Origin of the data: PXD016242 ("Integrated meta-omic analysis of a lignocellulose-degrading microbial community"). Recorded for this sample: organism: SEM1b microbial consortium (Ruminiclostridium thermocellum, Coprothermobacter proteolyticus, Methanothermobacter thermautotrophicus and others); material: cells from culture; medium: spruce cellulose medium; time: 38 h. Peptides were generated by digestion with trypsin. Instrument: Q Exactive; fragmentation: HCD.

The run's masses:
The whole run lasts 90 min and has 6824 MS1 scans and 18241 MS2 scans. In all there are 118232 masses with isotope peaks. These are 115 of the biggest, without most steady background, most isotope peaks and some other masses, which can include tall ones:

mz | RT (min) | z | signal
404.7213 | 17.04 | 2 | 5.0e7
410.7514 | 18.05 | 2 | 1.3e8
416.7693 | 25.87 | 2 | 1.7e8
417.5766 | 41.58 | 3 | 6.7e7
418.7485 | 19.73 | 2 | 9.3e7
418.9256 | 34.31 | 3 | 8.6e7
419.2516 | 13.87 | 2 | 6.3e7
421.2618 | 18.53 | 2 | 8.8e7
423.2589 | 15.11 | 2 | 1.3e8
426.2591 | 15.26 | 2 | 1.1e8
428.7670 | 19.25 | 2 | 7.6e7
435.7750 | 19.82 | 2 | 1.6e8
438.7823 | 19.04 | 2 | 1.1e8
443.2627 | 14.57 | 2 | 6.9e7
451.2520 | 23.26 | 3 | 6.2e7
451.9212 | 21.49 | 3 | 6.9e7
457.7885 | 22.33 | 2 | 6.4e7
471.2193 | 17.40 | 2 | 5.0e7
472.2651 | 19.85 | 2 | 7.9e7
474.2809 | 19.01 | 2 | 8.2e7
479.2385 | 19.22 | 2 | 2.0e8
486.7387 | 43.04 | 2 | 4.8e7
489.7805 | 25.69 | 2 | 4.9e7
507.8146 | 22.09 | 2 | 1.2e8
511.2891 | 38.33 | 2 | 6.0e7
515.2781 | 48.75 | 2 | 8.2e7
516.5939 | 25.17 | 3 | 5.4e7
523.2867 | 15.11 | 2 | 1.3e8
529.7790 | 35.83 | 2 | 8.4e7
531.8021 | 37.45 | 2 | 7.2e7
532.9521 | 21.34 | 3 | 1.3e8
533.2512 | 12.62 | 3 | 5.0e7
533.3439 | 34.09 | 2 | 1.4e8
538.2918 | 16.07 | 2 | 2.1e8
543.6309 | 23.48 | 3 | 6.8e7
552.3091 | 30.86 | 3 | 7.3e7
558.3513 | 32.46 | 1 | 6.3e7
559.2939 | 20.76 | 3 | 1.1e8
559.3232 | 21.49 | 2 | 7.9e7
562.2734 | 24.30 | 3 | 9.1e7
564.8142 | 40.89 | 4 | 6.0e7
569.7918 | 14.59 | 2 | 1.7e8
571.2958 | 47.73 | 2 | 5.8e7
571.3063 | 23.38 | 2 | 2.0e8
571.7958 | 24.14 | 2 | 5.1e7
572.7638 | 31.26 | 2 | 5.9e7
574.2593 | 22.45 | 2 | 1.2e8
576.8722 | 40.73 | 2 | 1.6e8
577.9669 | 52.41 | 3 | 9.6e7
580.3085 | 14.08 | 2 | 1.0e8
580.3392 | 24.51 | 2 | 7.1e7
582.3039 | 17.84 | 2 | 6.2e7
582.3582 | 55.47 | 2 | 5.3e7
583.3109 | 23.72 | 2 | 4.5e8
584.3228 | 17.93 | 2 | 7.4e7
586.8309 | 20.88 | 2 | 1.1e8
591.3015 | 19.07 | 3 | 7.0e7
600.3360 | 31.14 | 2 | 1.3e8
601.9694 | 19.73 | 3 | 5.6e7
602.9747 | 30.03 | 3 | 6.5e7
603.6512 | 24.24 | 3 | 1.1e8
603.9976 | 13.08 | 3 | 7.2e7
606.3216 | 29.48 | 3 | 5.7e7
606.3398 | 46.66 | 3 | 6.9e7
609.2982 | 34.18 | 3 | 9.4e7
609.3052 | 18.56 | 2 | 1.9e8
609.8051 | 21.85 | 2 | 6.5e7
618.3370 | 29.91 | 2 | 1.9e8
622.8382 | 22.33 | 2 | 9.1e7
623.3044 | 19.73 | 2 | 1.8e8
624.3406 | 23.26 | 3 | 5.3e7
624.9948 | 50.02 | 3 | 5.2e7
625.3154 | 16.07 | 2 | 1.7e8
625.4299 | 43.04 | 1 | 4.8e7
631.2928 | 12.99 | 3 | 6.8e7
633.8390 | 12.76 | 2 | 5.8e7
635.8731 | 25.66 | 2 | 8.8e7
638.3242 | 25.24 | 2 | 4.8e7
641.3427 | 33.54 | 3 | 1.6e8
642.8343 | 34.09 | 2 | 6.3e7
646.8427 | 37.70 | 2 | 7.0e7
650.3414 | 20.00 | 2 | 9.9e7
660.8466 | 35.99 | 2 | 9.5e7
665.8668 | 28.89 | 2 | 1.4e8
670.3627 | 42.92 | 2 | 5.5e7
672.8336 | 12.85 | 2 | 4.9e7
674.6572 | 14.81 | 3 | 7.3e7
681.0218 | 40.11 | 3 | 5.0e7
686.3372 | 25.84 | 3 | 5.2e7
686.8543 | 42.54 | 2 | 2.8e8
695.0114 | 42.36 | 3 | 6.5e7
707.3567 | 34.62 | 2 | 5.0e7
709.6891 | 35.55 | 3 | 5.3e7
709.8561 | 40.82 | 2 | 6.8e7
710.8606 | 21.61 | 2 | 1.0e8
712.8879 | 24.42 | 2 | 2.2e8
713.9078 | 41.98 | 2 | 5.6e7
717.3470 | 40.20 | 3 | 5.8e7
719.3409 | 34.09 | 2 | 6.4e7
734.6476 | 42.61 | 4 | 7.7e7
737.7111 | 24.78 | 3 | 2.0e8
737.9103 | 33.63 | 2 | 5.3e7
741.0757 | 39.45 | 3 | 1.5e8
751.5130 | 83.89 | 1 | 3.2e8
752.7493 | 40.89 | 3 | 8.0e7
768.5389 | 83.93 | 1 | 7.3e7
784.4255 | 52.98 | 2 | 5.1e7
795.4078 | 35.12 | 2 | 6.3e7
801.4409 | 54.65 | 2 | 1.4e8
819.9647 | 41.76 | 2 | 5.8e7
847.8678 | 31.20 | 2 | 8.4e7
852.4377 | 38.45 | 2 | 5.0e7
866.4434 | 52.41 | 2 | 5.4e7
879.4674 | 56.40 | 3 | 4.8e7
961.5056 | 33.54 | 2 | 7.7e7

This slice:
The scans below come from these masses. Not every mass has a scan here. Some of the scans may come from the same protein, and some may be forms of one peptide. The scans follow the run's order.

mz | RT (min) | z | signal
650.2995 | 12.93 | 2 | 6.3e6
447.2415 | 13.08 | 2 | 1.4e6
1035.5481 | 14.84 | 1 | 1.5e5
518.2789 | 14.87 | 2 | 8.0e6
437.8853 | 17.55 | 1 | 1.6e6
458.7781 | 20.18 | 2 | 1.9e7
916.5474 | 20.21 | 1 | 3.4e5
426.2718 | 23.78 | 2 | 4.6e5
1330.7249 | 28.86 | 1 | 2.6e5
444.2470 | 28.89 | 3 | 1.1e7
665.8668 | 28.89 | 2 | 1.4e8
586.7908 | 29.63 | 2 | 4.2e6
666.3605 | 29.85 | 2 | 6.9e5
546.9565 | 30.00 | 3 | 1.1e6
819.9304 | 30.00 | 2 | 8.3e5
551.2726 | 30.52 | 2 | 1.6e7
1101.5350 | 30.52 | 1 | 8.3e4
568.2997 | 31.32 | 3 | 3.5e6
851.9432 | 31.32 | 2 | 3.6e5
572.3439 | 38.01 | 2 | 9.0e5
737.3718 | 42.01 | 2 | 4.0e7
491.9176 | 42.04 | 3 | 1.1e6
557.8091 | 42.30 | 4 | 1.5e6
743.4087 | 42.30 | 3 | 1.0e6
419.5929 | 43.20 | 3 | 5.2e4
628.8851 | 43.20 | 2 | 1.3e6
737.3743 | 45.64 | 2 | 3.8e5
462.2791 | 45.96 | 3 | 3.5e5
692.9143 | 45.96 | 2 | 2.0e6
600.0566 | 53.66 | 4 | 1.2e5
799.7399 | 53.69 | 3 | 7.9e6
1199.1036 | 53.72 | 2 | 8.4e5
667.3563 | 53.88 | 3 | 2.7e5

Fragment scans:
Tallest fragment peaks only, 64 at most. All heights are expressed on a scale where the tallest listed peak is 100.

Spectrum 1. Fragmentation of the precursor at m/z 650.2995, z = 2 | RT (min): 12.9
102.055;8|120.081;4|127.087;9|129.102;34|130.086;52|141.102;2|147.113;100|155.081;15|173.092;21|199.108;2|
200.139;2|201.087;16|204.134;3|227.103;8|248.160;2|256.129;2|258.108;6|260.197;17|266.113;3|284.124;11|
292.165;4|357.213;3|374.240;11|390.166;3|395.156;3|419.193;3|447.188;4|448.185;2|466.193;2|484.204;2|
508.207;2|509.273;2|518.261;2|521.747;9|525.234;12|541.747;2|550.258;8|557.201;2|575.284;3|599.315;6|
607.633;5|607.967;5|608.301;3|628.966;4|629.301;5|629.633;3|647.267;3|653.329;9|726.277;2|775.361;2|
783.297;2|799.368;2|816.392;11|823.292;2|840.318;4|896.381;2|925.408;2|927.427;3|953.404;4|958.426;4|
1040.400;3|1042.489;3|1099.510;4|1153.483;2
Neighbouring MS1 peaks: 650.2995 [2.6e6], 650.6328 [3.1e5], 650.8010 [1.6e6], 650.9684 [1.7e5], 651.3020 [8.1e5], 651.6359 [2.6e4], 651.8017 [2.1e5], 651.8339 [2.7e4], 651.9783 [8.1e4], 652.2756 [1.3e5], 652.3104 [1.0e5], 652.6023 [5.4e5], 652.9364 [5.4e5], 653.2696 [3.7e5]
Explained peaks:
mz,ion
102.055,E immonium
127.087,int(GP-CO)
129.102,y1-H2O
130.086,y1-NH3
147.113,y1
155.081,int(GP)
173.092,a2
199.108,int(PE-CO)
201.087,b2
227.103,int(PE)
258.108,b3
260.197,y2
266.113,int(EGP-H2O)
284.124,int(EGP)
292.165,int(YK)
357.213,y3-NH3
374.240,y3
390.166,int(PEY)
447.188,int(GPEY)
466.193,b5-H2O
484.204,b5
508.207,y4-NH3
518.261,int(PEYK)
521.747,y8^2+
525.234,y4
541.747,y9-NH3^2+
550.258,y9^2+
557.201,int(YKC(triox)N)
647.267,b6
653.329,y5
775.361,b7
783.297,int(PEYKC(triox)N)
799.368,y6-NH3
816.392,y6
927.427,y7-H2O
1040.400,b9
1042.489,y8
1099.510,y9
1153.483,b10
Peptide: AEGPEYKC(triox)NIK, probability 0.90

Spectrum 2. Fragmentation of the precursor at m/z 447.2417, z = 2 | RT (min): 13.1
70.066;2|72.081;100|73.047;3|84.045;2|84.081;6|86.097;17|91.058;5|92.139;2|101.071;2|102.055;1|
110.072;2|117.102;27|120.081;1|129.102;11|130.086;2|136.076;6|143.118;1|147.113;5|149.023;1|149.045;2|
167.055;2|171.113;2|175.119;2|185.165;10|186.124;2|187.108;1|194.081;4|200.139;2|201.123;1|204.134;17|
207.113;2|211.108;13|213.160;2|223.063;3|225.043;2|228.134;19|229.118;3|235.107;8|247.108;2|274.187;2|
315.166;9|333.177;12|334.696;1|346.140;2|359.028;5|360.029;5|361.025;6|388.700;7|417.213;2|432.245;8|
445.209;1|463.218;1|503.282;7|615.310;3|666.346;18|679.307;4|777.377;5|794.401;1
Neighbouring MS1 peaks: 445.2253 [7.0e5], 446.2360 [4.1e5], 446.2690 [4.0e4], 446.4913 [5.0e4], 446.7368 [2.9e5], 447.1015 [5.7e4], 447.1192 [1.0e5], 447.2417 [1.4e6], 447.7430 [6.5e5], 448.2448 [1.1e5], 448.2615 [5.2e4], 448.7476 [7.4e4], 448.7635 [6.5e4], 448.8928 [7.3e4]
Explained peaks:
mz,ion
72.081,V immonium
84.045,E-H2O immonium
84.081,K-NH3 immonium
101.071,Q immonium
102.055,E immonium
129.102,y1-H2O
130.086,y1-NH3
136.076,Y immonium
143.118,int(AV-CO)
147.113,y1
171.113,int(AV)
186.124,y2-H2O
187.108,y2-NH3
200.139,a2
201.123,int(VE-CO)
204.134,y2
207.113,int(YA-CO)
211.108,b2-NH3
228.134,b2
229.118,int(VE)
235.107,int(YA)
315.166,y3-H2O
333.177,y3
388.700,y7-H2O^2+
432.245,y4
445.209,b4-NH3
463.218,int(YAVE)
503.282,y5
666.346,y6
777.377,y7-NH3
794.401,y7
Peptide: VQYAVEGK, probability 0.99

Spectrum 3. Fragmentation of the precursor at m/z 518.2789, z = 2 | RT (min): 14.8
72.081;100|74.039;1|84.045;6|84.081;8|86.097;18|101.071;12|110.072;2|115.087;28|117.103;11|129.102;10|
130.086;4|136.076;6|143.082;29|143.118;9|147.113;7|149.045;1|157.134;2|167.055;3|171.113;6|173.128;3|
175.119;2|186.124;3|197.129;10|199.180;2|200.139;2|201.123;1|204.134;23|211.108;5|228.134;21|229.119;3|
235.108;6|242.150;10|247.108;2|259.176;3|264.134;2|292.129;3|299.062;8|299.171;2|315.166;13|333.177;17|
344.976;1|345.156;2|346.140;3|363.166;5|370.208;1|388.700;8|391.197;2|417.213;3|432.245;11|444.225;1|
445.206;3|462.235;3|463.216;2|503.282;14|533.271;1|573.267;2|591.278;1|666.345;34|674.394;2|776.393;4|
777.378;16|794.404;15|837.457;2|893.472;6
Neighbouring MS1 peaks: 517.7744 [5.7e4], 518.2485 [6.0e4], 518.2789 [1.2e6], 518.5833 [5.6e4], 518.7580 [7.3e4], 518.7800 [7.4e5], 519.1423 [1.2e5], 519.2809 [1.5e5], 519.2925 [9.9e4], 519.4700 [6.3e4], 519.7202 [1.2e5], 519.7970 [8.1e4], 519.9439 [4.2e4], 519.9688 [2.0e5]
Relative to scan 2, the neutral mass is about 142.07 Da heavier. The peaks in common include scan 2's y1, y2, y3, y4, y5, y6 and y7. Moved by the same mass: that scan's b2 to 370.208 (b4 here).
Explained peaks:
mz,ion
72.081,V immonium
84.045,E-H2O immonium
84.081,K-NH3 immonium
101.071,Q immonium
115.087,a2
129.102,y1-H2O
130.086,y1-NH3
136.076,Y immonium
143.082,b2
143.118,int(AV-CO)
147.113,y1
171.113,int(AV)
186.124,y2-H2O
200.139,int(VQ-CO)
201.123,int(VE-CO)
204.134,y2
211.108,int(VE-H2O)
228.134,int(VQ)
229.119,int(VE)
235.108,int(YA)
242.150,b3
264.134,int(QY-CO)
292.129,int(QY)
299.171,int(AVQ)
315.166,y3-H2O
333.177,y3
363.166,int(QYA)
370.208,b4
388.700,y7-H2O^2+
391.197,int(VQY)
432.245,y4
462.235,int(AVQY)
463.216,int(YAVE)
503.282,y5
533.271,b5
666.345,y6
776.393,y7-H2O
777.378,y7-NH3
794.404,y7
893.472,y8
Peptide: AAVQYAVEGK, probability 0.99

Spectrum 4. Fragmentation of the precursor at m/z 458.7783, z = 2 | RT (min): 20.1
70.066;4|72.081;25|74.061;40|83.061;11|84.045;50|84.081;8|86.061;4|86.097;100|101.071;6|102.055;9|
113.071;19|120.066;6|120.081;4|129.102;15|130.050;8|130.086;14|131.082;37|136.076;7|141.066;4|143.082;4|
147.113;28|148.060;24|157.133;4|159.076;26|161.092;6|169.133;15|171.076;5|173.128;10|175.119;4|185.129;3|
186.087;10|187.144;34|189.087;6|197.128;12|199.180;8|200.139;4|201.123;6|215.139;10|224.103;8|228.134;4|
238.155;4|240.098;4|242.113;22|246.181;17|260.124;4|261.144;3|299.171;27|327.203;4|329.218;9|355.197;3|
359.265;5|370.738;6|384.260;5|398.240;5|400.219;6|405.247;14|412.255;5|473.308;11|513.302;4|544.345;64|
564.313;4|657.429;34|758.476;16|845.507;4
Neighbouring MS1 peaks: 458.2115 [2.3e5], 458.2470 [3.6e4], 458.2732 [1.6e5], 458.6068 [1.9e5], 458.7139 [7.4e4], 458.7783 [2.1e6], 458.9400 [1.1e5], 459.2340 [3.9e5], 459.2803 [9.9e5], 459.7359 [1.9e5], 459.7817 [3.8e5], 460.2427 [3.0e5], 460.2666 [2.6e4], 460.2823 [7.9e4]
Explained peaks:
mz,ion
72.081,V immonium
74.061,T immonium
84.081,K-NH3 immonium
86.097,L/I immonium
129.102,y1-H2O
130.086,y1-NH3
131.082,a2
141.066,b2-H2O
147.113,y1
157.133,int(LA-CO)
159.076,b2
161.092,int(ST-CO)
171.076,int(ST-H2O)
185.129,int(LA)
186.087,int(AN)
187.144,int(TL-CO)
189.087,int(ST)
197.128,int(TL-H2O)
200.139,int(NI-CO)
215.139,int(TL)
228.134,int(NI)
242.113,b3-H2O
246.181,y2
260.124,b3
299.171,int(LAN)
327.203,int(NIV)
329.218,y6^2+
355.197,b4-H2O
359.265,y3
370.738,y7-H2O^2+
398.240,int(ANIV)
400.219,int(TLAN)
412.255,int(LANI)
473.308,y4
544.345,y5
657.429,y6
758.476,y7
845.507,y8
Peptide: ASTLANIVK, probability 0.99

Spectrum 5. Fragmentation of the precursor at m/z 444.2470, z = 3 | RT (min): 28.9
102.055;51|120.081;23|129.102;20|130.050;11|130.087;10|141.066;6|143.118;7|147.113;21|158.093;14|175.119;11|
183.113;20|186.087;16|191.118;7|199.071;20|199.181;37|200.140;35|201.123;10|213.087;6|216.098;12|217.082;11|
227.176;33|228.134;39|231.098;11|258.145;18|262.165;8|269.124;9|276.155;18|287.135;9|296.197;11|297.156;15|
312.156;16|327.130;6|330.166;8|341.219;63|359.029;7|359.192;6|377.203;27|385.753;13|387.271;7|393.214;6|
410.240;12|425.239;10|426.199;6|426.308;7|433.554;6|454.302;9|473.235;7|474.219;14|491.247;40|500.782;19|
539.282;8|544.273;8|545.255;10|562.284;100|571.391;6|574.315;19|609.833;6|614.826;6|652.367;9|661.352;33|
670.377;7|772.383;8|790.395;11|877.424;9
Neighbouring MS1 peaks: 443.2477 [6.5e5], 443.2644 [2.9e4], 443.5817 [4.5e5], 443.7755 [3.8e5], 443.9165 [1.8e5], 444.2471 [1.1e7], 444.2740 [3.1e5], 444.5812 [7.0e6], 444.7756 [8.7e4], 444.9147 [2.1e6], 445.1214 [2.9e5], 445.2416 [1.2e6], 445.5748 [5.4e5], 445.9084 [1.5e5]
Explained peaks:
mz,ion
102.055,E immonium
129.102,y1-H2O
130.087,y1-NH3
147.113,y1
158.093,int(AN-CO)
183.113,int(LS-H2O)
186.087,int(AN)
199.071,int(SE-H2O)
199.181,a2
200.140,int(LN-CO)
201.123,int(LS)
213.087,int(TE-H2O)
216.098,int(NT)
217.082,int(SE)
227.176,b2
228.134,int(LN)
231.098,int(TE)
258.145,y2-H2O
269.124,int(ANT-H2O)
276.155,y2
287.135,int(ANT)
312.156,int(LSE-H2O)
330.166,int(LSE)
341.219,b3
359.192,y3-H2O
377.203,y3
426.308,a4
454.302,b4
473.235,y4-H2O
474.219,y4-NH3
491.247,y4
544.273,y5-H2O
545.255,y5-NH3
562.284,y5
652.367,b6-H2O
661.352,y6
670.377,b6
772.383,y7-H2O
790.395,y7
877.424,y8
Peptide: LLNLSEVANTEK, probability 0.99

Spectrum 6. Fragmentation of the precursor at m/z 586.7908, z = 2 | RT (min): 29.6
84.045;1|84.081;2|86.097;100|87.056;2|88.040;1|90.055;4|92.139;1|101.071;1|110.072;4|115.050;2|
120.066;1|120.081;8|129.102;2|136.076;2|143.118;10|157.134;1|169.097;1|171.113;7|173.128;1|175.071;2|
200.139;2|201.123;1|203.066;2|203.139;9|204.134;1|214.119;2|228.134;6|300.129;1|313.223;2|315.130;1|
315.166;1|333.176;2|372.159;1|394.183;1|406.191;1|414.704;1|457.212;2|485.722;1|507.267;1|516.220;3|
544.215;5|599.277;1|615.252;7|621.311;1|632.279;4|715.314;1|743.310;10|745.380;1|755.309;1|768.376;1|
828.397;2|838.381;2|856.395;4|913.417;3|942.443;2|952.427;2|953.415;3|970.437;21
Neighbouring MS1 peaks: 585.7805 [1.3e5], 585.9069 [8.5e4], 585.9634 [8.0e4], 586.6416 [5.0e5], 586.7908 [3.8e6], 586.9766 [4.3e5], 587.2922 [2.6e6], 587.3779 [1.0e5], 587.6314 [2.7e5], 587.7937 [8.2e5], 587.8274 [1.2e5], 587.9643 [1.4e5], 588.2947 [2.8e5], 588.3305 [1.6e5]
Explained peaks:
mz,ion
84.045,Q-NH3 immonium
86.097,L/I immonium
87.056,int(GG-CO)
88.040,a1
90.055,y1
101.071,Q immonium
110.072,H immonium
115.050,int(GG)
120.081,F immonium
143.118,int(LG-CO)
171.113,int(LG)
175.071,a2
203.066,b2
203.139,y2
228.134,int(LGG)
372.159,b7^2+
394.183,int(GHAQ)
457.212,b9^2+
485.722,b10^2+
516.220,a5
544.215,b5
615.252,b6
715.314,a7
743.310,b7
828.397,a8
838.381,b8-H2O
856.395,b8
913.417,b9
942.443,a10
952.427,b10-H2O
953.415,b10-NH3
970.437,b10
Peptide: DSFGHAQLGGLA, probability 0.99

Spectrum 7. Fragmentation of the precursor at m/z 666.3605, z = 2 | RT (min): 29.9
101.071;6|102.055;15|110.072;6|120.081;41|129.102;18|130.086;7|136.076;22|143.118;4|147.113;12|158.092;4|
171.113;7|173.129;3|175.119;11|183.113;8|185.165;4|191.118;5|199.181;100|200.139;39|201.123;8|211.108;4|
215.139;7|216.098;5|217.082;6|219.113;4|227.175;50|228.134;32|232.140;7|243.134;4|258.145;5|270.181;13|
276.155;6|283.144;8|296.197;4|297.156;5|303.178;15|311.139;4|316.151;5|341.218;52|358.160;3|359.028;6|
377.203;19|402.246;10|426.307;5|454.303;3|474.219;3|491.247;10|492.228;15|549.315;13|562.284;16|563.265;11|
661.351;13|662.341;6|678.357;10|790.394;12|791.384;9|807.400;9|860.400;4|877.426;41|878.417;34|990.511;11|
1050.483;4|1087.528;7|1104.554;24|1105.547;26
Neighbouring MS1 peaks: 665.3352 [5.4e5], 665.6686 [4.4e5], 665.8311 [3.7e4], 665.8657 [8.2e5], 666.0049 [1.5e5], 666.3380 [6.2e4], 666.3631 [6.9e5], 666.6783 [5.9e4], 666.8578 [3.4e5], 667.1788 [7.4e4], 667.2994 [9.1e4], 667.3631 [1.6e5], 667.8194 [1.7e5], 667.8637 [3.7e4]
Explained peaks:
mz,ion
102.055,E immonium
129.102,y1-H2O
130.086,y1-NH3
143.118,int(VA-CO)
147.113,y1
171.113,int(VA)
173.129,int(LS-CO)
183.113,int(LS-H2O)
199.181,a2
200.139,int(LN-CO)
201.123,int(LS)
216.098,int(NT)
217.082,int(SE)
227.175,b2
228.134,int(LN)
258.145,y2-H2O
276.155,y2
316.151,int(SEV)
341.218,b3
377.203,y3
426.307,a4
454.303,b4
474.219,y4-NH3
491.247,y4
562.284,y5
661.351,y6
790.394,y7
860.400,y8-NH3
877.426,y8
990.511,y9
1087.528,y10-NH3
1104.554,y10
1105.547,y10 13C
Peptide: LLNLSEVANTEK as its M+1 isotope, probability 0.90

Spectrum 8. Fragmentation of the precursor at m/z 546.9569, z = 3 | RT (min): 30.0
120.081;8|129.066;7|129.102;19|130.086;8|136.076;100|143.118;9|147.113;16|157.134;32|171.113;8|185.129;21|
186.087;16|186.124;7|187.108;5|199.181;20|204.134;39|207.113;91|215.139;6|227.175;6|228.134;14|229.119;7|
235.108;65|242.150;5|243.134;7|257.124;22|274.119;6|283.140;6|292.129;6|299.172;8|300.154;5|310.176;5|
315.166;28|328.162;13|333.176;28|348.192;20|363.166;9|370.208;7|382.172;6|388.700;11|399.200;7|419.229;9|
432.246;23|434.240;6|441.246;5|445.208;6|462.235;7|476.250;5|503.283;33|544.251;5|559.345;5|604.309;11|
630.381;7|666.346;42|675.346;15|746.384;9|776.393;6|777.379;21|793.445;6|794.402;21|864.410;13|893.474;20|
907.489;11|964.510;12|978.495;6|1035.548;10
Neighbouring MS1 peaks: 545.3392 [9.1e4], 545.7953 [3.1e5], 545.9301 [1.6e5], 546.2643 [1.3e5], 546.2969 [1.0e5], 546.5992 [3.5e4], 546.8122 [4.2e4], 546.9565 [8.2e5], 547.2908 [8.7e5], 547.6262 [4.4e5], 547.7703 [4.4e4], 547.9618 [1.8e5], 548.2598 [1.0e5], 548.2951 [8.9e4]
Against scan 3, this peptide measures about 603.31 Da heavier. Recurring here: that scan's y1, y2, y3, y4, y5, y6, y7 and y8. Moved by the same mass: scan 3's b2 to 746.384 (b8 here).
Explained peaks:
mz,ion
129.066,int(AG)
129.102,y1-H2O
130.086,y1-NH3
136.076,Y immonium
143.118,int(AV-CO)
147.113,y1
157.134,int(LA-CO)
171.113,int(AV)
185.129,int(LA)
186.087,int(GQ)
186.124,y2-H2O
187.108,y2-NH3
204.134,y2
207.113,a2
228.134,int(VQ)
229.119,int(VE)
235.108,b2
242.150,int(LAG)
257.124,int(AGQ)
292.129,int(QY)
299.172,int(AVQ)
300.154,int(AVE)
315.166,y3-H2O
328.162,int(AGQA)
333.176,y3
348.192,b3
363.166,int(QYA)
370.208,int(LAGQ)
388.700,y7-H2O^2+
419.229,b4
432.246,y4
462.235,int(AVQY)
476.250,b5
503.283,y5
604.309,b6
666.346,y6
675.346,b7
746.384,b8
776.393,y7-H2O
777.379,y7-NH3
794.402,y7
893.474,y8
964.510,y9
1035.548,y10
Peptide: AYLAGQAAVQYAVEGK, probability 0.99

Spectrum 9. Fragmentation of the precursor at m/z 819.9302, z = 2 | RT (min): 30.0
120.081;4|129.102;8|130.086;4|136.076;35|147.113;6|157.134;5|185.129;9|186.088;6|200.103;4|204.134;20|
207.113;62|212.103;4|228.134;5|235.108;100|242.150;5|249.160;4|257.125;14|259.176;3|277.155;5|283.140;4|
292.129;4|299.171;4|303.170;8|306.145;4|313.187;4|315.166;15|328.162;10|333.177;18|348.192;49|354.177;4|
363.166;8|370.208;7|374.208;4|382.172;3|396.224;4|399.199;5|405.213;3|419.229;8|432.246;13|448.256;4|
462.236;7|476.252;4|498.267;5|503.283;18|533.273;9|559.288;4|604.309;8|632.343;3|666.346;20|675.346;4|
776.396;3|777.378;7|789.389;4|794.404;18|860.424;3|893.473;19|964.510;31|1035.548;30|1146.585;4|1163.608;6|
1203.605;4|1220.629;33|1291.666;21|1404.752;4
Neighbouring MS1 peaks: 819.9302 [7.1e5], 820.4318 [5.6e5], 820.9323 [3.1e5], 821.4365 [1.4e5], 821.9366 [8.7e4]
Same neutral mass as scan 8, at another charge and at about the same time. Recurring here: scan 8's y3, y4, y5, y6, y7, y8, y9 and y10.
Explained peaks:
mz,ion
129.102,y1-H2O
130.086,y1-NH3
136.076,Y immonium
147.113,y1
157.134,int(LA-CO)
185.129,int(LA)
186.088,int(GQ)
200.103,int(QA)
204.134,y2
207.113,a2
228.134,int(VQ)
235.108,b2
242.150,int(LAG)
249.160,int(YL-CO)
257.125,int(AGQ)
277.155,int(YL)
292.129,int(QY)
299.171,int(AVQ)
315.166,y3-H2O
328.162,int(AGQA)
333.177,y3
348.192,b3
363.166,int(QYA)
370.208,int(LAGQ)
405.213,int(YLAG)
419.229,b4
432.246,y4
448.256,a5
462.236,int(AVQY)
476.252,b5
503.283,y5
604.309,b6
666.346,y6
675.346,b7
776.396,y7-H2O
777.378,y7-NH3
794.404,y7
893.473,y8
964.510,y9
1035.548,y10
1146.585,y11-NH3
1163.608,y11
1203.605,y12-NH3
1220.629,y12
1291.666,y13
1404.752,y14
Peptide: AYLAGQAAVQYAVEGK, probability 0.99

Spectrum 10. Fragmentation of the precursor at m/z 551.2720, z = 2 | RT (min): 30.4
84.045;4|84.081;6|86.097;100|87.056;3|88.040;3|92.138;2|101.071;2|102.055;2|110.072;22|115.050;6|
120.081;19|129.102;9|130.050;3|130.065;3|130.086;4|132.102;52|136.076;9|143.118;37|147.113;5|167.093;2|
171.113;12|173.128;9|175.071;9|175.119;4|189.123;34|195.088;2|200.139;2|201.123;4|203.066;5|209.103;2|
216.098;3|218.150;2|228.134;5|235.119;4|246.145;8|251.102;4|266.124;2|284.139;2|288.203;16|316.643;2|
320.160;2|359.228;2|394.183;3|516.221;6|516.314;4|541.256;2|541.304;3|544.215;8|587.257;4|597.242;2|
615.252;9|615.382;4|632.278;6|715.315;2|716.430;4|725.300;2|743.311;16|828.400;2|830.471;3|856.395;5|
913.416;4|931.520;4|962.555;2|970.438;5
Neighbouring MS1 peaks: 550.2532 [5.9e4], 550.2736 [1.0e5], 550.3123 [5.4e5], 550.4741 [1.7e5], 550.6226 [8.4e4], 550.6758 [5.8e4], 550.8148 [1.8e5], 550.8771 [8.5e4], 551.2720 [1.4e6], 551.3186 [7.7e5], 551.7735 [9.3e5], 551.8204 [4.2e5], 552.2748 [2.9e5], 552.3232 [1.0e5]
Against scan 6, the neutral mass is about 71.04 Da lighter. Recurring here: that scan's b2, b5, b6, b7, b8, b9 and b10. Moved by the same mass: scan 6's y2 to 132.102 (y1 here).
Explained peaks:
mz,ion
84.045,Q-NH3 immonium
86.097,L/I immonium
87.056,int(GG-CO)
88.040,a1
101.071,Q immonium
110.072,H immonium
115.050,int(GG)
120.081,F immonium
132.102,y1
167.093,int(GH-CO)
171.113,y2-H2O
175.071,a2
189.123,y2
195.088,int(GH)
203.066,b2
209.103,int(HA)
228.134,y3-H2O
246.145,y3
266.124,int(GHA)
359.228,y4
394.183,int(GHAQ)
516.221,a5
544.215,b5
587.257,a6
597.242,b6-H2O
615.252,b6
715.315,a7
725.300,b7-H2O
743.311,b7
828.400,a8
856.395,b8
913.416,b9
970.438,b10
Peptide: DSFGHAQLGGL, probability 0.99

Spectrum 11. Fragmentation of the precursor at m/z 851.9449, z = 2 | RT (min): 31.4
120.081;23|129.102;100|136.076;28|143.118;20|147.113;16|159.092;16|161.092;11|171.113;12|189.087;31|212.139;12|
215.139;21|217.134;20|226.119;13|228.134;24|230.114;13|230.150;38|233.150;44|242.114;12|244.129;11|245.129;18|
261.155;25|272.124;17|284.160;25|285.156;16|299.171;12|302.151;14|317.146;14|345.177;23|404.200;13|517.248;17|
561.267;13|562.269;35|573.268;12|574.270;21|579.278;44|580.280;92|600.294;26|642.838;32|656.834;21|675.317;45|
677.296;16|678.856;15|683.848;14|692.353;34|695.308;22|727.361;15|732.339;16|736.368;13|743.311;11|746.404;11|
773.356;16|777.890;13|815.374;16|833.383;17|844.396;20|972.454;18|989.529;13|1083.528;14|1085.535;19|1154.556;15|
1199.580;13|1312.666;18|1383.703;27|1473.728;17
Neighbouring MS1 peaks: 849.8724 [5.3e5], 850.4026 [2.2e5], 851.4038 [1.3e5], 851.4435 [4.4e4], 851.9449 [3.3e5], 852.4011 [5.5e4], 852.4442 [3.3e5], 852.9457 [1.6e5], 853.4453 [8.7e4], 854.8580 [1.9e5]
Explained peaks:
mz,ion
120.081,F immonium
212.139,b2-H2O
215.139,y2-H2O
228.134,int(LGG)
230.150,b2
233.150,y2
299.171,int(QLG)
345.177,b3
561.267,b5-H2O
579.278,b5
600.294,b12^2+
656.834,b13^2+
683.848,b14-NH3^2+
692.353,b14^2+
727.361,b15-NH3^2+
773.356,b7
844.396,b8
972.454,b9
1085.535,b10
1199.580,b12
1312.666,b13
1383.703,b14
1473.728,y15
Peptide: TKDSFGHAQLGGLASTL, probability 0.99

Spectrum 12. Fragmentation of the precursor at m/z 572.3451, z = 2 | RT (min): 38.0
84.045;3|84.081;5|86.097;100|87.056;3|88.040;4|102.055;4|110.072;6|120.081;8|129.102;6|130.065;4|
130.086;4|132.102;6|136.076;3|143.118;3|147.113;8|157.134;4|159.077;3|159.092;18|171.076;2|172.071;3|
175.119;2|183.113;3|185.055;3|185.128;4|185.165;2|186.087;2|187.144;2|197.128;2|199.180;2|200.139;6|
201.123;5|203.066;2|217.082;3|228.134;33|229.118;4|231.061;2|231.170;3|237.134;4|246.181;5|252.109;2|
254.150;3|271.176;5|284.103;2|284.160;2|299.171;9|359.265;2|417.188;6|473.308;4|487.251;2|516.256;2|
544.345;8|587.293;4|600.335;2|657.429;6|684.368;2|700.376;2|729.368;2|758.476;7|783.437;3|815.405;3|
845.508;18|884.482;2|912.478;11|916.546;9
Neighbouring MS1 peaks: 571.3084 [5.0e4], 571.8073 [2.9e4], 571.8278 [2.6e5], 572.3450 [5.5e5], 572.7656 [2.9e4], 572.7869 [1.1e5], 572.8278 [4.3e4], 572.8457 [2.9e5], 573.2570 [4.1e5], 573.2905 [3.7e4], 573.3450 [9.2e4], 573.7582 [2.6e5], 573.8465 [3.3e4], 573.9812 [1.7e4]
Against scan 4, this peptide measures about 227.13 Da heavier. Recurring here: scan 4's y1, y2, y3, y4, y5, y6, y7 and y8. Shifted by that mass: that scan's b3 to 487.251 (b6 here).
Explained peaks:
mz,ion
84.081,K-NH3 immonium
86.097,L/I immonium
87.056,a2
129.102,y1-H2O
130.086,y1-NH3
147.113,y1
157.134,int(LA-CO)
159.077,int(AS)
185.128,int(LA)
186.087,int(AN)
200.139,a3
228.134,b3
246.181,y2
271.176,a4
299.171,b4
359.265,y3
473.308,y4
487.251,b6
544.345,y5
600.335,b7
657.429,y6
758.476,y7
845.508,y8
916.546,y9
Peptide: GGLASTLANIVK, probability 0.99

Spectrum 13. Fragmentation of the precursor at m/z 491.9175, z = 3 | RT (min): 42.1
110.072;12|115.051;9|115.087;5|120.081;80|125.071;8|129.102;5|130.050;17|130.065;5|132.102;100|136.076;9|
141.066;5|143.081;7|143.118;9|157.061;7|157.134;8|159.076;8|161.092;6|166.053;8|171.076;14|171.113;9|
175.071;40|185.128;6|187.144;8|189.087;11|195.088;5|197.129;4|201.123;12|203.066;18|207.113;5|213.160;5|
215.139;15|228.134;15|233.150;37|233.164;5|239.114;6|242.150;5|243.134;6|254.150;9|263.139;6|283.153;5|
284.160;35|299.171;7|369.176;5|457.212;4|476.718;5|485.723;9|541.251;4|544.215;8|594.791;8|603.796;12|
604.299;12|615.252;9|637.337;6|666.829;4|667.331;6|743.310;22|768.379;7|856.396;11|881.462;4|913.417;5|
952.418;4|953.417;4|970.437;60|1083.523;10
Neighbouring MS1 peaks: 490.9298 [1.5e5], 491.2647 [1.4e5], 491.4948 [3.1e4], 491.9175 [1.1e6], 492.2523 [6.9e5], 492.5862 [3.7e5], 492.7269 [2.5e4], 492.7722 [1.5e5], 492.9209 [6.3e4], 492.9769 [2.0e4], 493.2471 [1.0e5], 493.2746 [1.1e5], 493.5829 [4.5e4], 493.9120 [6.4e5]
Relative to scan 11, this peptide measures about 229.14 Da lighter. Shared peaks include that scan's y2. Moved by the same mass: that scan's b7 to 544.215 (b5 here), b8 to 615.252 (b6 here), b9 to 743.310 (b7 here), b10 to 856.396 (b8 here), b12 to 970.437 (b10 here).
Explained peaks:
mz,ion
110.072,H immonium
115.051,int(GG)
120.081,F immonium
132.102,y1
141.066,int(AS-H2O)
143.118,int(LG-CO)
157.134,int(LA-CO)
159.076,int(AS)
161.092,int(ST-CO)
171.076,int(ST-H2O)
171.113,int(LG)
175.071,a2
185.128,int(LA)
189.087,int(ST)
195.088,int(GH)
203.066,b2
215.139,y2-H2O
228.134,int(LGG)
233.150,y2
242.150,int(QL)
299.171,int(QLG)
457.212,b9^2+
476.718,b10-H2O^2+
485.723,b10^2+
544.215,b5
615.252,b6
743.310,b7
856.396,b8
913.417,b9
953.417,b10-NH3
970.437,b10
1083.523,b11
Peptide: DSFGHAQLGGLASTL, probability 0.99

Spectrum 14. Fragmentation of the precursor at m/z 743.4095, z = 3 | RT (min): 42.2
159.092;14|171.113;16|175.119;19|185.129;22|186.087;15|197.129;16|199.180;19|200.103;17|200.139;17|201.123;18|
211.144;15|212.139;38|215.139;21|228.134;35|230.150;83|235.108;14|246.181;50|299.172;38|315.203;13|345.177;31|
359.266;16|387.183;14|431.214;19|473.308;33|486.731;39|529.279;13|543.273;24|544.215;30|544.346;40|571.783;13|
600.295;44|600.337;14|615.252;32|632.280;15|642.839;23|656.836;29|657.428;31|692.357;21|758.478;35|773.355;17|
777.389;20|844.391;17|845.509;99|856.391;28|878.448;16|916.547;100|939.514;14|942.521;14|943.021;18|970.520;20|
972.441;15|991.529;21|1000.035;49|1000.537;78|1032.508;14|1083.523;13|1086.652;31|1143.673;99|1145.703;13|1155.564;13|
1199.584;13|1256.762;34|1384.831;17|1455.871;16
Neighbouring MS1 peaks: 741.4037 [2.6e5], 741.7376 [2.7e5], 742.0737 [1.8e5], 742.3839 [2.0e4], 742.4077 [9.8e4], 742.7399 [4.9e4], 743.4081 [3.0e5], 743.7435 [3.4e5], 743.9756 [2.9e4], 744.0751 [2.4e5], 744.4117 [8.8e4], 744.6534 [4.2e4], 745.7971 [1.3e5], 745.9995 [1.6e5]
Compared with scan 11, the neutral mass is about 525.33 Da heavier. The peaks in common include that scan's b2, b3, b7, b8, b12, b12^2+, b13^2+ and b14^2+. Moved by the same mass: scan 11's y2 to 758.478 (y7 here).
Explained peaks:
mz,ion
171.113,int(LG)
185.129,int(LA)
186.087,int(AN)
197.129,int(TL-H2O)
200.103,int(AQ)
200.139,int(NI-CO)
212.139,b2-H2O
215.139,int(TL)
228.134,int(NI)
230.150,b2
235.108,int(SF)
246.181,y2
299.172,int(QLG)
345.177,b3
359.266,y3
387.183,b7^2+
473.308,y4
486.731,b9^2+
543.273,b10^2+
544.346,y5
571.783,b11^2+
600.295,b12^2+
656.836,b13^2+
657.428,y6
692.357,b14^2+
758.478,y7
773.355,b7
777.389,b16-H2O^2+
844.391,b8
845.509,y8
878.448,b18^2+
916.547,y9
942.521,y19^2+
943.021,y19^2+ 13C
991.529,y20-NH3^2+
1000.035,y20^2+
1000.537,y20^2+ 13C
1086.652,y11
1143.673,y12
1199.584,b12
1256.762,y13
Peptide: TKDSFGHAQLGGLASTLANIVK, probability 0.99

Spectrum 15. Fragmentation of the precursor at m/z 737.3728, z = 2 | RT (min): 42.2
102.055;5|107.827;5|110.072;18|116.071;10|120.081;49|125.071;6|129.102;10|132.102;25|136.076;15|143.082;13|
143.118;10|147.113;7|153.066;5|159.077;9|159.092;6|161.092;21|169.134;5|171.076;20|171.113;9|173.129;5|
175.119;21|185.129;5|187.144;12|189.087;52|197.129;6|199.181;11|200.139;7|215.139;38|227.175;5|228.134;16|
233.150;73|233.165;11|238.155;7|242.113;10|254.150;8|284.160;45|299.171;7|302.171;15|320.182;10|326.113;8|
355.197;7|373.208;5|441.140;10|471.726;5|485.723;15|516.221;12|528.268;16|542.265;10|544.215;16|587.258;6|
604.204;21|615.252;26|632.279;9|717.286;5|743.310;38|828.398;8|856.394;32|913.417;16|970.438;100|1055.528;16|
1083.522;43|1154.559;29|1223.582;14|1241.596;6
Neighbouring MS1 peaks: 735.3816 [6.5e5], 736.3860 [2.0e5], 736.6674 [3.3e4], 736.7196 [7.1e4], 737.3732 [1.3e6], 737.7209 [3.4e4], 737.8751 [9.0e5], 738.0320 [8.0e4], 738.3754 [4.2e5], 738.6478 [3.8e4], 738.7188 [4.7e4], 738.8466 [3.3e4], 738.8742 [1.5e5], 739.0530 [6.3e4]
The same neutral mass as scan 13, at another charge and at about the same time. Shared peaks include that scan's b7, b8, b9, b10, b10^2+, b11, y1 and y2.
Explained peaks:
mz,ion
110.072,H immonium
120.081,F immonium
132.102,y1
143.118,int(LG-CO)
159.077,int(AS)
161.092,int(ST-CO)
171.076,int(ST-H2O)
171.113,int(LG)
185.129,int(LA)
189.087,int(ST)
215.139,y2-H2O
228.134,int(LGG)
233.150,y2
299.171,int(QLG)
302.171,y3-H2O
320.182,y3
373.208,y4-H2O
485.723,b10^2+
516.221,a5
542.265,b11^2+
544.215,b5
587.258,a6
615.252,b6
743.310,b7
828.398,a8
856.394,b8
913.417,b9
970.438,b10
1055.528,a11
1083.522,b11
1154.559,b12
1223.582,b13-H2O
1241.596,b13
Peptide: DSFGHAQLGGLASTL, probability 0.99

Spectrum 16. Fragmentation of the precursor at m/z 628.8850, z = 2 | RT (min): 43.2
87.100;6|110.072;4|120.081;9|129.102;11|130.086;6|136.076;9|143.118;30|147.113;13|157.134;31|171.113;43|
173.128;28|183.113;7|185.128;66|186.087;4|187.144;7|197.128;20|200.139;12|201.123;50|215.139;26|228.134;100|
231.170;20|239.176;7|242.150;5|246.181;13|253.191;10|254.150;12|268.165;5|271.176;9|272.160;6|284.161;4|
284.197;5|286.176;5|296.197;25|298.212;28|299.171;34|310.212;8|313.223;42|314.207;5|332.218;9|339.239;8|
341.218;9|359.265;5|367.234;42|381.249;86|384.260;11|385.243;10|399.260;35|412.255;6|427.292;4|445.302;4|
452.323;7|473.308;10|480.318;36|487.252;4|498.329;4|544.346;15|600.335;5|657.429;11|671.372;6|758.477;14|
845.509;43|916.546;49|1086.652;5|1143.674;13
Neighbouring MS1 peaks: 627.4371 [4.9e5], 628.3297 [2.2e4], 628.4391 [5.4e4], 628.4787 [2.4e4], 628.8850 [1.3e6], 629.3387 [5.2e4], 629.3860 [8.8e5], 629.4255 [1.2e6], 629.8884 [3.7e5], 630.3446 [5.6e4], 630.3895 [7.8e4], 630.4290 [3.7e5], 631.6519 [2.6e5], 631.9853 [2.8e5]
Compared with scan 12, the neutral mass is about 113.08 Da heavier. Shared peaks include scan 12's y2, y3, y4, y5, y6, y7, y8 and y9. Shifted by that mass: that scan's b3 to 341.218 (b4 here), b4 to 412.255 (b5 here), b6 to 600.335 (b7 here).
Explained peaks:
mz,ion
129.102,y1-H2O
130.086,y1-NH3
143.118,a2
147.113,y1
171.113,b2
200.139,a3
228.134,b3
242.150,int(GLA)
246.181,y2
254.150,int(LAS-H2O)
268.165,int(TLA-H2O)
272.160,int(LAS)
286.176,int(TLA)
299.171,int(LAN)
313.223,a4
341.218,b4
359.265,y3
384.260,a5
412.255,b5
473.308,y4
544.346,y5
600.335,b7
657.429,y6
758.477,y7
845.509,y8
916.546,y9
1086.652,y11
1143.674,y12
Peptide: LGGLASTLANIVK, probability 0.99

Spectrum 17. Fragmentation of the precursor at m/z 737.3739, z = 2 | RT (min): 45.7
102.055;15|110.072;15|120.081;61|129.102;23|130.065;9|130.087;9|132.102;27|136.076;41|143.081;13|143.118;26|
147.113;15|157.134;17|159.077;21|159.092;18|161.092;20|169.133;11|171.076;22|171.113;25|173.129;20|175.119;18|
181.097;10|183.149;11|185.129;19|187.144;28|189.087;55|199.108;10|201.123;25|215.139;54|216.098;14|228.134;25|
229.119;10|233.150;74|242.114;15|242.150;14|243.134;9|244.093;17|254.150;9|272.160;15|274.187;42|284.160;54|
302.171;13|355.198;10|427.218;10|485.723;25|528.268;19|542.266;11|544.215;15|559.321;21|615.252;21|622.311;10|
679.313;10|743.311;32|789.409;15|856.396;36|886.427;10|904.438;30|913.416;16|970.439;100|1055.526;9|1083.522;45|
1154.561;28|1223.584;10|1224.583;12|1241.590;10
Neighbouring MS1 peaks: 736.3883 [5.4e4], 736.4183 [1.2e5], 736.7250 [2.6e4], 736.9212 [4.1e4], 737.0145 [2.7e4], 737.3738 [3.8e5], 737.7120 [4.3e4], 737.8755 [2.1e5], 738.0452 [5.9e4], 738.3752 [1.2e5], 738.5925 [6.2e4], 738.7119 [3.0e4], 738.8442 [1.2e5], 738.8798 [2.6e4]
Same precursor as scan 15, but 3 min later. Shared peaks include that scan's b10, b10^2+, b11, b11^2+, b12, b13, y1 and y2.
Explained peaks:
mz,ion
110.072,H immonium
120.081,F immonium
132.102,y1
143.118,int(LG-CO)
157.134,int(LA-CO)
159.077,int(AS)
161.092,int(ST-CO)
171.076,int(ST-H2O)
171.113,int(LG)
185.129,int(LA)
189.087,int(ST)
215.139,y2-H2O
228.134,int(LGG)
233.150,y2
242.150,int(QL)
254.150,int(LAS-H2O)
272.160,int(LAS)
302.171,y3-H2O
485.723,b10^2+
542.266,b11^2+
544.215,b5
615.252,b6
743.311,b7
856.396,b8
913.416,b9
970.439,b10
1055.526,a11
1083.522,b11
1154.561,b12
1223.584,b13-H2O
1224.583,b13-H2O 13C
1241.590,b13
Peptide: DSFGHAQLGGLASTL, probability 0.99

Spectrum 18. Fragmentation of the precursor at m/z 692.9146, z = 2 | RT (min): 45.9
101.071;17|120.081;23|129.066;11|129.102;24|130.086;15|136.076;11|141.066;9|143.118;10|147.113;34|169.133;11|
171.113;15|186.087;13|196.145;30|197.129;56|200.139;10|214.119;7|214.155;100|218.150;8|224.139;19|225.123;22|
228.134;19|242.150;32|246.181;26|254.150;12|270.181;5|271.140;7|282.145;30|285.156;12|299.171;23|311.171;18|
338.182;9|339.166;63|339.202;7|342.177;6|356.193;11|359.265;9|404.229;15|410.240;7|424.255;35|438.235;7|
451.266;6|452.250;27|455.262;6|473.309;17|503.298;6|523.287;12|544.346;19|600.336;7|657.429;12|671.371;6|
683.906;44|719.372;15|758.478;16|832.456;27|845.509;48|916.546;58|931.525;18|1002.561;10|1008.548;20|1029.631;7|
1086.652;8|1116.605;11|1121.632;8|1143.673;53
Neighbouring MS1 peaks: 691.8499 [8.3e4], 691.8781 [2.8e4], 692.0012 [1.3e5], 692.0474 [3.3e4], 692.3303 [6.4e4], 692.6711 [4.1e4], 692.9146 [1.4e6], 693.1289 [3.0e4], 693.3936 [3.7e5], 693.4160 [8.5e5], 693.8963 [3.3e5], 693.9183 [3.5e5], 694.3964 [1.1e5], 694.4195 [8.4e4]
Relative to scan 16, the neutral mass is about 128.06 Da heavier. Shared peaks include that scan's y4, y5, y6, y7, y8, y9, y11 and y12. Shifted by that mass: that scan's b2 to 299.171 (b3 here), b3 to 356.193 (b4 here).
Explained peaks:
mz,ion
101.071,a1
129.102,y1-H2O
130.086,y1-NH3
143.118,int(LG-CO)
147.113,y1
171.113,int(LG)
186.087,int(AN)
200.139,int(NI-CO)
214.155,a2
224.139,b2-H2O
225.123,b2-NH3
228.134,int(NI)
242.150,b2
246.181,y2
282.145,b3-NH3
299.171,b3
338.182,b4-H2O
339.166,b4-NH3
356.193,b4
359.265,y3
451.266,b5-H2O
452.250,b5-NH3
473.309,y4
523.287,b6-NH3
544.346,y5
657.429,y6
683.906,parent-H2O^2+
758.478,y7
845.509,y8
916.546,y9
1008.548,b11-H2O
1029.631,y10
1086.652,y11
1121.632,b12-H2O
1143.673,y12
Peptide: QLGGLASTLANIVK, probability 0.99

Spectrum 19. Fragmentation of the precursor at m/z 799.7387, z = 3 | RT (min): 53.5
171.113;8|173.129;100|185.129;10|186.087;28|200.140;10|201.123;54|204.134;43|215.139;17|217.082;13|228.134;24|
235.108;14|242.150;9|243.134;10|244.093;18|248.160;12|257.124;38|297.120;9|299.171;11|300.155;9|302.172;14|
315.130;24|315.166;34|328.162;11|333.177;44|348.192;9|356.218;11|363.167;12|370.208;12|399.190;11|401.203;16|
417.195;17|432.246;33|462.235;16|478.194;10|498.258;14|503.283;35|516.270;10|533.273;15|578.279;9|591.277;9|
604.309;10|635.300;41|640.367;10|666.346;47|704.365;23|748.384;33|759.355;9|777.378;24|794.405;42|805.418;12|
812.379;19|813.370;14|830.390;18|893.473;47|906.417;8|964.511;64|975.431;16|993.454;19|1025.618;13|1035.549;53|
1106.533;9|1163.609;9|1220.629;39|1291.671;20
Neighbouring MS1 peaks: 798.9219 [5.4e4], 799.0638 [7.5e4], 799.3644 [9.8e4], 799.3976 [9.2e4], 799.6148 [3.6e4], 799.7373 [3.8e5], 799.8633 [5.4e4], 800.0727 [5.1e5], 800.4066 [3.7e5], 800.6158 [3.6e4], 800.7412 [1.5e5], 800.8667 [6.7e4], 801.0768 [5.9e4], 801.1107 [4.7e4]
Against scan 8, the neutral mass is about 758.35 Da heavier. Recurring here: that scan's y3, y4, y5, y6, y7, y8, y9 and y10. Moved by the same mass: that scan's b2 to 993.454 (b9 here), b3 to 1106.533 (b10 here).
Explained peaks:
mz,ion
171.113,int(AV)
173.129,a2
185.129,int(LA)
186.087,int(GQ)
200.140,int(VQ-CO)
201.123,b2
204.134,y2
215.139,int(LT)
217.082,int(TD)
228.134,int(VQ)
235.108,int(AY)
242.150,int(LAG)
244.093,int(NE)
257.124,int(AGQ)
297.120,int(NEA-H2O)
299.171,int(AVQ)
300.155,int(AVE)
302.172,b3
315.130,int(NEA)
315.166,y3-H2O
328.162,int(AGQA)
333.177,y3
348.192,int(AYL)
363.167,int(QYA)
370.208,int(LAGQ)
399.190,b4-H2O
417.195,b4
432.246,y4
462.235,int(AVQY)
478.194,int(NEAY)
498.258,b5-H2O
503.283,y5
516.270,b5
666.346,y6
759.355,b7
777.378,y7-NH3
794.405,y7
812.379,b8-H2O
813.370,b8-NH3
830.390,b8
893.473,y8
964.511,y9
993.454,b9
1035.549,y10
1106.533,b10
1163.609,y11
1220.629,y12
1291.671,y13
Peptide: SLTDVNEAYLAGQAAVQYAVEGK, probability 0.99

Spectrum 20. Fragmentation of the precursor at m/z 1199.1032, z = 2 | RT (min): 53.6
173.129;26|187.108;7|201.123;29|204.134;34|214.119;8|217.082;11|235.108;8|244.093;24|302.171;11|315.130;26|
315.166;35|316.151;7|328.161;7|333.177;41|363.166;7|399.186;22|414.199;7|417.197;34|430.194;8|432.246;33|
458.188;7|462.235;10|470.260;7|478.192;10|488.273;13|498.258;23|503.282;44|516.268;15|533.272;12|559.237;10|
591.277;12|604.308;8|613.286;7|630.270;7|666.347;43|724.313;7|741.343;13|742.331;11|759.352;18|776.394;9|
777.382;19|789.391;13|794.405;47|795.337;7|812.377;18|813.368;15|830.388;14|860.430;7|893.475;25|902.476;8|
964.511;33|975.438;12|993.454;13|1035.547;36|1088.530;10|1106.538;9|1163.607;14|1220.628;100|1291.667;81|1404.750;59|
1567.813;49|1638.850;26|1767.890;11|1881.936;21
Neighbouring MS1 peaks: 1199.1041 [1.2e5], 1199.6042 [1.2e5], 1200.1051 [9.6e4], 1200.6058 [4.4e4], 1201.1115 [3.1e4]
The same neutral mass as scan 19, in a different charge state and at about the same time. The peaks in common include scan 19's y6, y7, y8, y9, y10, y11, y12 and y13.
Explained peaks:
mz,ion
173.129,a2
187.108,y2-NH3
201.123,b2
204.134,y2
214.119,int(VN)
217.082,int(TD)
235.108,int(AY)
244.093,int(NE)
302.171,b3
315.130,int(NEA)
315.166,y3-H2O
316.151,y3-NH3
328.161,int(AGQA)
333.177,y3
363.166,int(QYA)
399.186,b4-H2O
414.199,int(VNEA)
417.197,b4
430.194,int(TDVN)
432.246,y4
458.188,int(DVNE)
462.235,int(AVQY)
478.192,int(NEAY)
488.273,a5
498.258,b5-H2O
503.282,y5
516.268,b5
613.286,b6-NH3
666.347,y6
741.343,b7-H2O
742.331,b7-NH3
759.352,b7
776.394,y7-H2O
777.382,y7-NH3
794.405,y7
812.377,b8-H2O
813.368,b8-NH3
830.388,b8
893.475,y8
964.511,y9
975.438,b9-H2O
993.454,b9
1035.547,y10
1088.530,b10-H2O
1106.538,b10
1163.607,y11
1220.628,y12
1291.667,y13
1404.750,y14
1567.813,y15
1638.850,y16
1767.890,y17
1881.936,y18
Peptide: SLTDVNEAYLAGQAAVQYAVEGK, probability 0.99

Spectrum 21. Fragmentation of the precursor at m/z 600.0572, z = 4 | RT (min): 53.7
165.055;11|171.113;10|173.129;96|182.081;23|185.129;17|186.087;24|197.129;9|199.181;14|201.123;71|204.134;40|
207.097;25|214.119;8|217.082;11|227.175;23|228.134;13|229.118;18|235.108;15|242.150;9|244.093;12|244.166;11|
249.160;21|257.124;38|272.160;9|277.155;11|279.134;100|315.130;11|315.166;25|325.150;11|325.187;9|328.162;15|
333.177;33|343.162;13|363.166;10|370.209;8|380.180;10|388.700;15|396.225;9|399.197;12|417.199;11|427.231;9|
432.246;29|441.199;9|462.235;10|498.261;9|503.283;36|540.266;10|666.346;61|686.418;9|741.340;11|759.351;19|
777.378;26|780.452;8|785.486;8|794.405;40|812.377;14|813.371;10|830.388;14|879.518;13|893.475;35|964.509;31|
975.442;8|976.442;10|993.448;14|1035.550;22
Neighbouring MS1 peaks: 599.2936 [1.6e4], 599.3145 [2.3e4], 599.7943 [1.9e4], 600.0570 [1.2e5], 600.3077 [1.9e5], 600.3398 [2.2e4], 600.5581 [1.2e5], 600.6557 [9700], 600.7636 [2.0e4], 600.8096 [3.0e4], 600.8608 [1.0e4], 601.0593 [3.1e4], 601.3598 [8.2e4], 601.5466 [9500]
Same neutral mass as scan 19, in a different charge state and at about the same time. The peaks in common include scan 19's y3, y4, y5, y6, y7, y8, y9 and y10.
Explained peaks:
mz,ion
171.113,int(AV)
173.129,a2
185.129,int(LA)
186.087,int(GQ)
201.123,b2
204.134,y2
214.119,int(VN)
217.082,int(TD)
228.134,int(VQ)
229.118,int(VE)
235.108,int(AY)
242.150,int(LAG)
244.093,int(NE)
249.160,int(YL-CO)
257.124,int(AGQ)
277.155,int(YL)
315.130,int(NEA)
315.166,y3-H2O
325.150,int(VNE-H2O)
328.162,int(AGQA)
333.177,y3
343.162,int(VNE)
363.166,int(QYA)
370.209,int(LAGQ)
388.700,y7-H2O^2+
417.199,b4
432.246,y4
462.235,int(AVQY)
498.261,b5-H2O
503.283,y5
666.346,y6
741.340,b7-H2O
759.351,b7
777.378,y7-NH3
794.405,y7
812.377,b8-H2O
813.371,b8-NH3
830.388,b8
893.475,y8
964.509,y9
975.442,b9-H2O
993.448,b9
1035.550,y10
Peptide: SLTDVNEAYLAGQAAVQYAVEGK, probability 0.99

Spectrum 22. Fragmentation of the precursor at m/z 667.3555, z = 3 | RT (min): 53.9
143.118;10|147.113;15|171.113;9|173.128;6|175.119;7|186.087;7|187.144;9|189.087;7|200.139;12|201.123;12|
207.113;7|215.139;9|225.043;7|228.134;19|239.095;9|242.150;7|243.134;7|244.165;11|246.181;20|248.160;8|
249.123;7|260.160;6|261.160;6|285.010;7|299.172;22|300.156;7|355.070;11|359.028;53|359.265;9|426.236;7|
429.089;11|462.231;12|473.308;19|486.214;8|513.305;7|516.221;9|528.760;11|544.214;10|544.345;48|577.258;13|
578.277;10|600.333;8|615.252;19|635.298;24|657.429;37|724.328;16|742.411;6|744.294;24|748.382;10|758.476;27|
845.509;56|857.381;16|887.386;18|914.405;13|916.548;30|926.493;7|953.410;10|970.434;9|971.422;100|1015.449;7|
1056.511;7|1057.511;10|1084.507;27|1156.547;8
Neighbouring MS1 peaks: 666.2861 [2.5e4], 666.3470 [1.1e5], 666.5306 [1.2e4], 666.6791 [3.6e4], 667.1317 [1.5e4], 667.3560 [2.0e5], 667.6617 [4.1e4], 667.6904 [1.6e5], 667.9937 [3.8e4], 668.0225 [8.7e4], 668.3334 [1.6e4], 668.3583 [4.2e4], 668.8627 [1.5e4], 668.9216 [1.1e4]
Relative to scan 14, the neutral mass is about 228.16 Da lighter. Recurring here: scan 14's y2, y3, y4, y5, y6, y7, y8 and y9. Moved by the same mass, divided by the ion's charge: that scan's b12 to 971.422 (b10 here), b12^2+ to 486.214 (b10^2+ here), b14^2+ to 578.277 (b12^2+ here).
Explained peaks:
mz,ion
143.118,int(LG-CO)
147.113,y1
171.113,int(LG)
186.087,int(AN)
187.144,int(TL-CO)
189.087,int(ST)
200.139,int(NI-CO)
215.139,int(TL)
228.134,int(NI)
242.150,int(GLA)
243.134,int(Q(deam)L)
246.181,y2
299.172,int(LAN)
300.156,int(Q(deam)LG)
359.265,y3
473.308,y4
486.214,b10^2+
516.221,a5
544.214,b5
544.345,y5
578.277,b12^2+
615.252,b6
657.429,y6
744.294,b7
758.476,y7
845.509,y8
857.381,b8
914.405,b9
916.548,y9
953.410,b10-H2O
971.422,b10
1056.511,a11
1084.507,b11
Peptide: DSFGHAQ(deam)LGGLASTLANIVK, probability 0.99

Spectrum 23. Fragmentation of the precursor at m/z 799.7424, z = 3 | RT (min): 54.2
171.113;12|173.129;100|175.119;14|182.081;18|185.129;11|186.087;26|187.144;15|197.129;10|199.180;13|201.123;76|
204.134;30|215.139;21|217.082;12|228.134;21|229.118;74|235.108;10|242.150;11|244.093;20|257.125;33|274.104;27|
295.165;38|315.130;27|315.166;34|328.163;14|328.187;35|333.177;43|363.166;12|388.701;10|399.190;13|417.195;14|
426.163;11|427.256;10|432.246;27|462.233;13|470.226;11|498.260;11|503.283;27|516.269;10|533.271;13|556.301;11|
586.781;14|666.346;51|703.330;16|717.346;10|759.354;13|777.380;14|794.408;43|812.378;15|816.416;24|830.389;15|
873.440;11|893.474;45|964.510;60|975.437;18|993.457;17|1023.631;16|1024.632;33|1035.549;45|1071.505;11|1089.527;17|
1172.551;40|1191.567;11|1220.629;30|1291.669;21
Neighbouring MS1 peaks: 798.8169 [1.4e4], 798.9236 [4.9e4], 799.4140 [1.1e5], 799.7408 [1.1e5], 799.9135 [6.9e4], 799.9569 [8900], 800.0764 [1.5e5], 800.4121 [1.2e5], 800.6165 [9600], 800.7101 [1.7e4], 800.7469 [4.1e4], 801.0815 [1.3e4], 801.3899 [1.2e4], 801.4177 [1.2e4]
Same neutral mass as scan 21, at another charge. Shared peaks include scan 21's y3, y4, y5, y6, y7, y8, y9 and y10.
Explained peaks:
mz,ion
171.113,int(AV)
173.129,a2
185.129,int(LA)
186.087,int(GQ)
187.144,int(LT-CO)
197.129,int(LT-H2O)
201.123,b2
204.134,y2
215.139,int(LT)
217.082,int(TD)
228.134,int(VQ)
229.118,int(VE)
235.108,int(AY)
242.150,int(LAG)
244.093,int(NE)
257.125,int(AGQ)
315.130,int(NEA)
315.166,y3-H2O
328.163,int(AGQA)
333.177,y3
363.166,int(QYA)
388.701,y7-H2O^2+
399.190,b4-H2O
417.195,b4
432.246,y4
462.233,int(AVQY)
498.260,b5-H2O
503.283,y5
516.269,b5
666.346,y6
759.354,b7
777.380,y7-NH3
794.408,y7
812.378,b8-H2O
830.389,b8
893.474,y8
964.510,y9
975.437,b9-H2O
993.457,b9
1035.549,y10
1220.629,y12
1291.669,y13
Peptide: SLTDVNEAYLAGQAAVQYAVEGK, probability 0.99

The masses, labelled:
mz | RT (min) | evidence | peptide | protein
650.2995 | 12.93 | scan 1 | AEGPEYKC(triox)NIK | pfp
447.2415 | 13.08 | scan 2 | VQYAVEGK | pfp
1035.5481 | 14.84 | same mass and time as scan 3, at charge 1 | AAVQYAVEGK | pfp
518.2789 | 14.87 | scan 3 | AAVQYAVEGK | pfp
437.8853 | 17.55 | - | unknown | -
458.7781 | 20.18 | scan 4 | ASTLANIVK | pfp
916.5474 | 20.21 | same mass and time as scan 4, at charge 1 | ASTLANIVK | pfp
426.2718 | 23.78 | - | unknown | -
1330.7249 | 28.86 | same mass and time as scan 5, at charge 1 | LLNLSEVANTEK | pfp
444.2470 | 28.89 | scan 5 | LLNLSEVANTEK | pfp
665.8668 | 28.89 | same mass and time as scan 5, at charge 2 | LLNLSEVANTEK | pfp
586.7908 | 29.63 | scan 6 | DSFGHAQLGGLA | pfp
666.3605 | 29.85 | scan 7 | LLNLSEVANTEK as its M+1 isotope | pfp
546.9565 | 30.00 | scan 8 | AYLAGQAAVQYAVEGK | pfp
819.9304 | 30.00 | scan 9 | AYLAGQAAVQYAVEGK | pfp
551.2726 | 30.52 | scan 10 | DSFGHAQLGGL | pfp
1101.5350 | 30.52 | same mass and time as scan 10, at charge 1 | DSFGHAQLGGL | pfp
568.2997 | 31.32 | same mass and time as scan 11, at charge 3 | TKDSFGHAQLGGLASTL | pfp
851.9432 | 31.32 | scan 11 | TKDSFGHAQLGGLASTL | pfp
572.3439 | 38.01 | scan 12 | GGLASTLANIVK | pfp
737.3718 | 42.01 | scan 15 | DSFGHAQLGGLASTL | pfp
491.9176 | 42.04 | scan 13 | DSFGHAQLGGLASTL | pfp
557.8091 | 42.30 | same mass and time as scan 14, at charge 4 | TKDSFGHAQLGGLASTLANIVK | pfp
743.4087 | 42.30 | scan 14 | TKDSFGHAQLGGLASTLANIVK | pfp
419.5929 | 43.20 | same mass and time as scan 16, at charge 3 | LGGLASTLANIVK | pfp
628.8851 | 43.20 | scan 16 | LGGLASTLANIVK | pfp
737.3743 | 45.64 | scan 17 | DSFGHAQLGGLASTL | pfp
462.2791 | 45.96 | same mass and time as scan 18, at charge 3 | QLGGLASTLANIVK | pfp
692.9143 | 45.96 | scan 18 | QLGGLASTLANIVK | pfp
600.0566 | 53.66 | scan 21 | SLTDVNEAYLAGQAAVQYAVEGK | pfp
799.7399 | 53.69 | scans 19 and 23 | SLTDVNEAYLAGQAAVQYAVEGK | pfp
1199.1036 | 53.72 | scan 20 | SLTDVNEAYLAGQAAVQYAVEGK | pfp
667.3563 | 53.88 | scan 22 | DSFGHAQ(deam)LGGLASTLANIVK | pfp

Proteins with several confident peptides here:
- Scans 1, 2, 3, 4, 5, 6, 7, 8, 9, 10, 11, 12, 13, 14, 15, 16, 17, 18, 19, 20, 21, 22 and 23: 16 peptides of Pyrophosphate--fructose 6-phosphate 1-phosphotransferase (pfp, A3DCA6, Acetivibrio thermocellus). These scans cover residues 265-286, 310-332 and 342-364 of its 415 residues.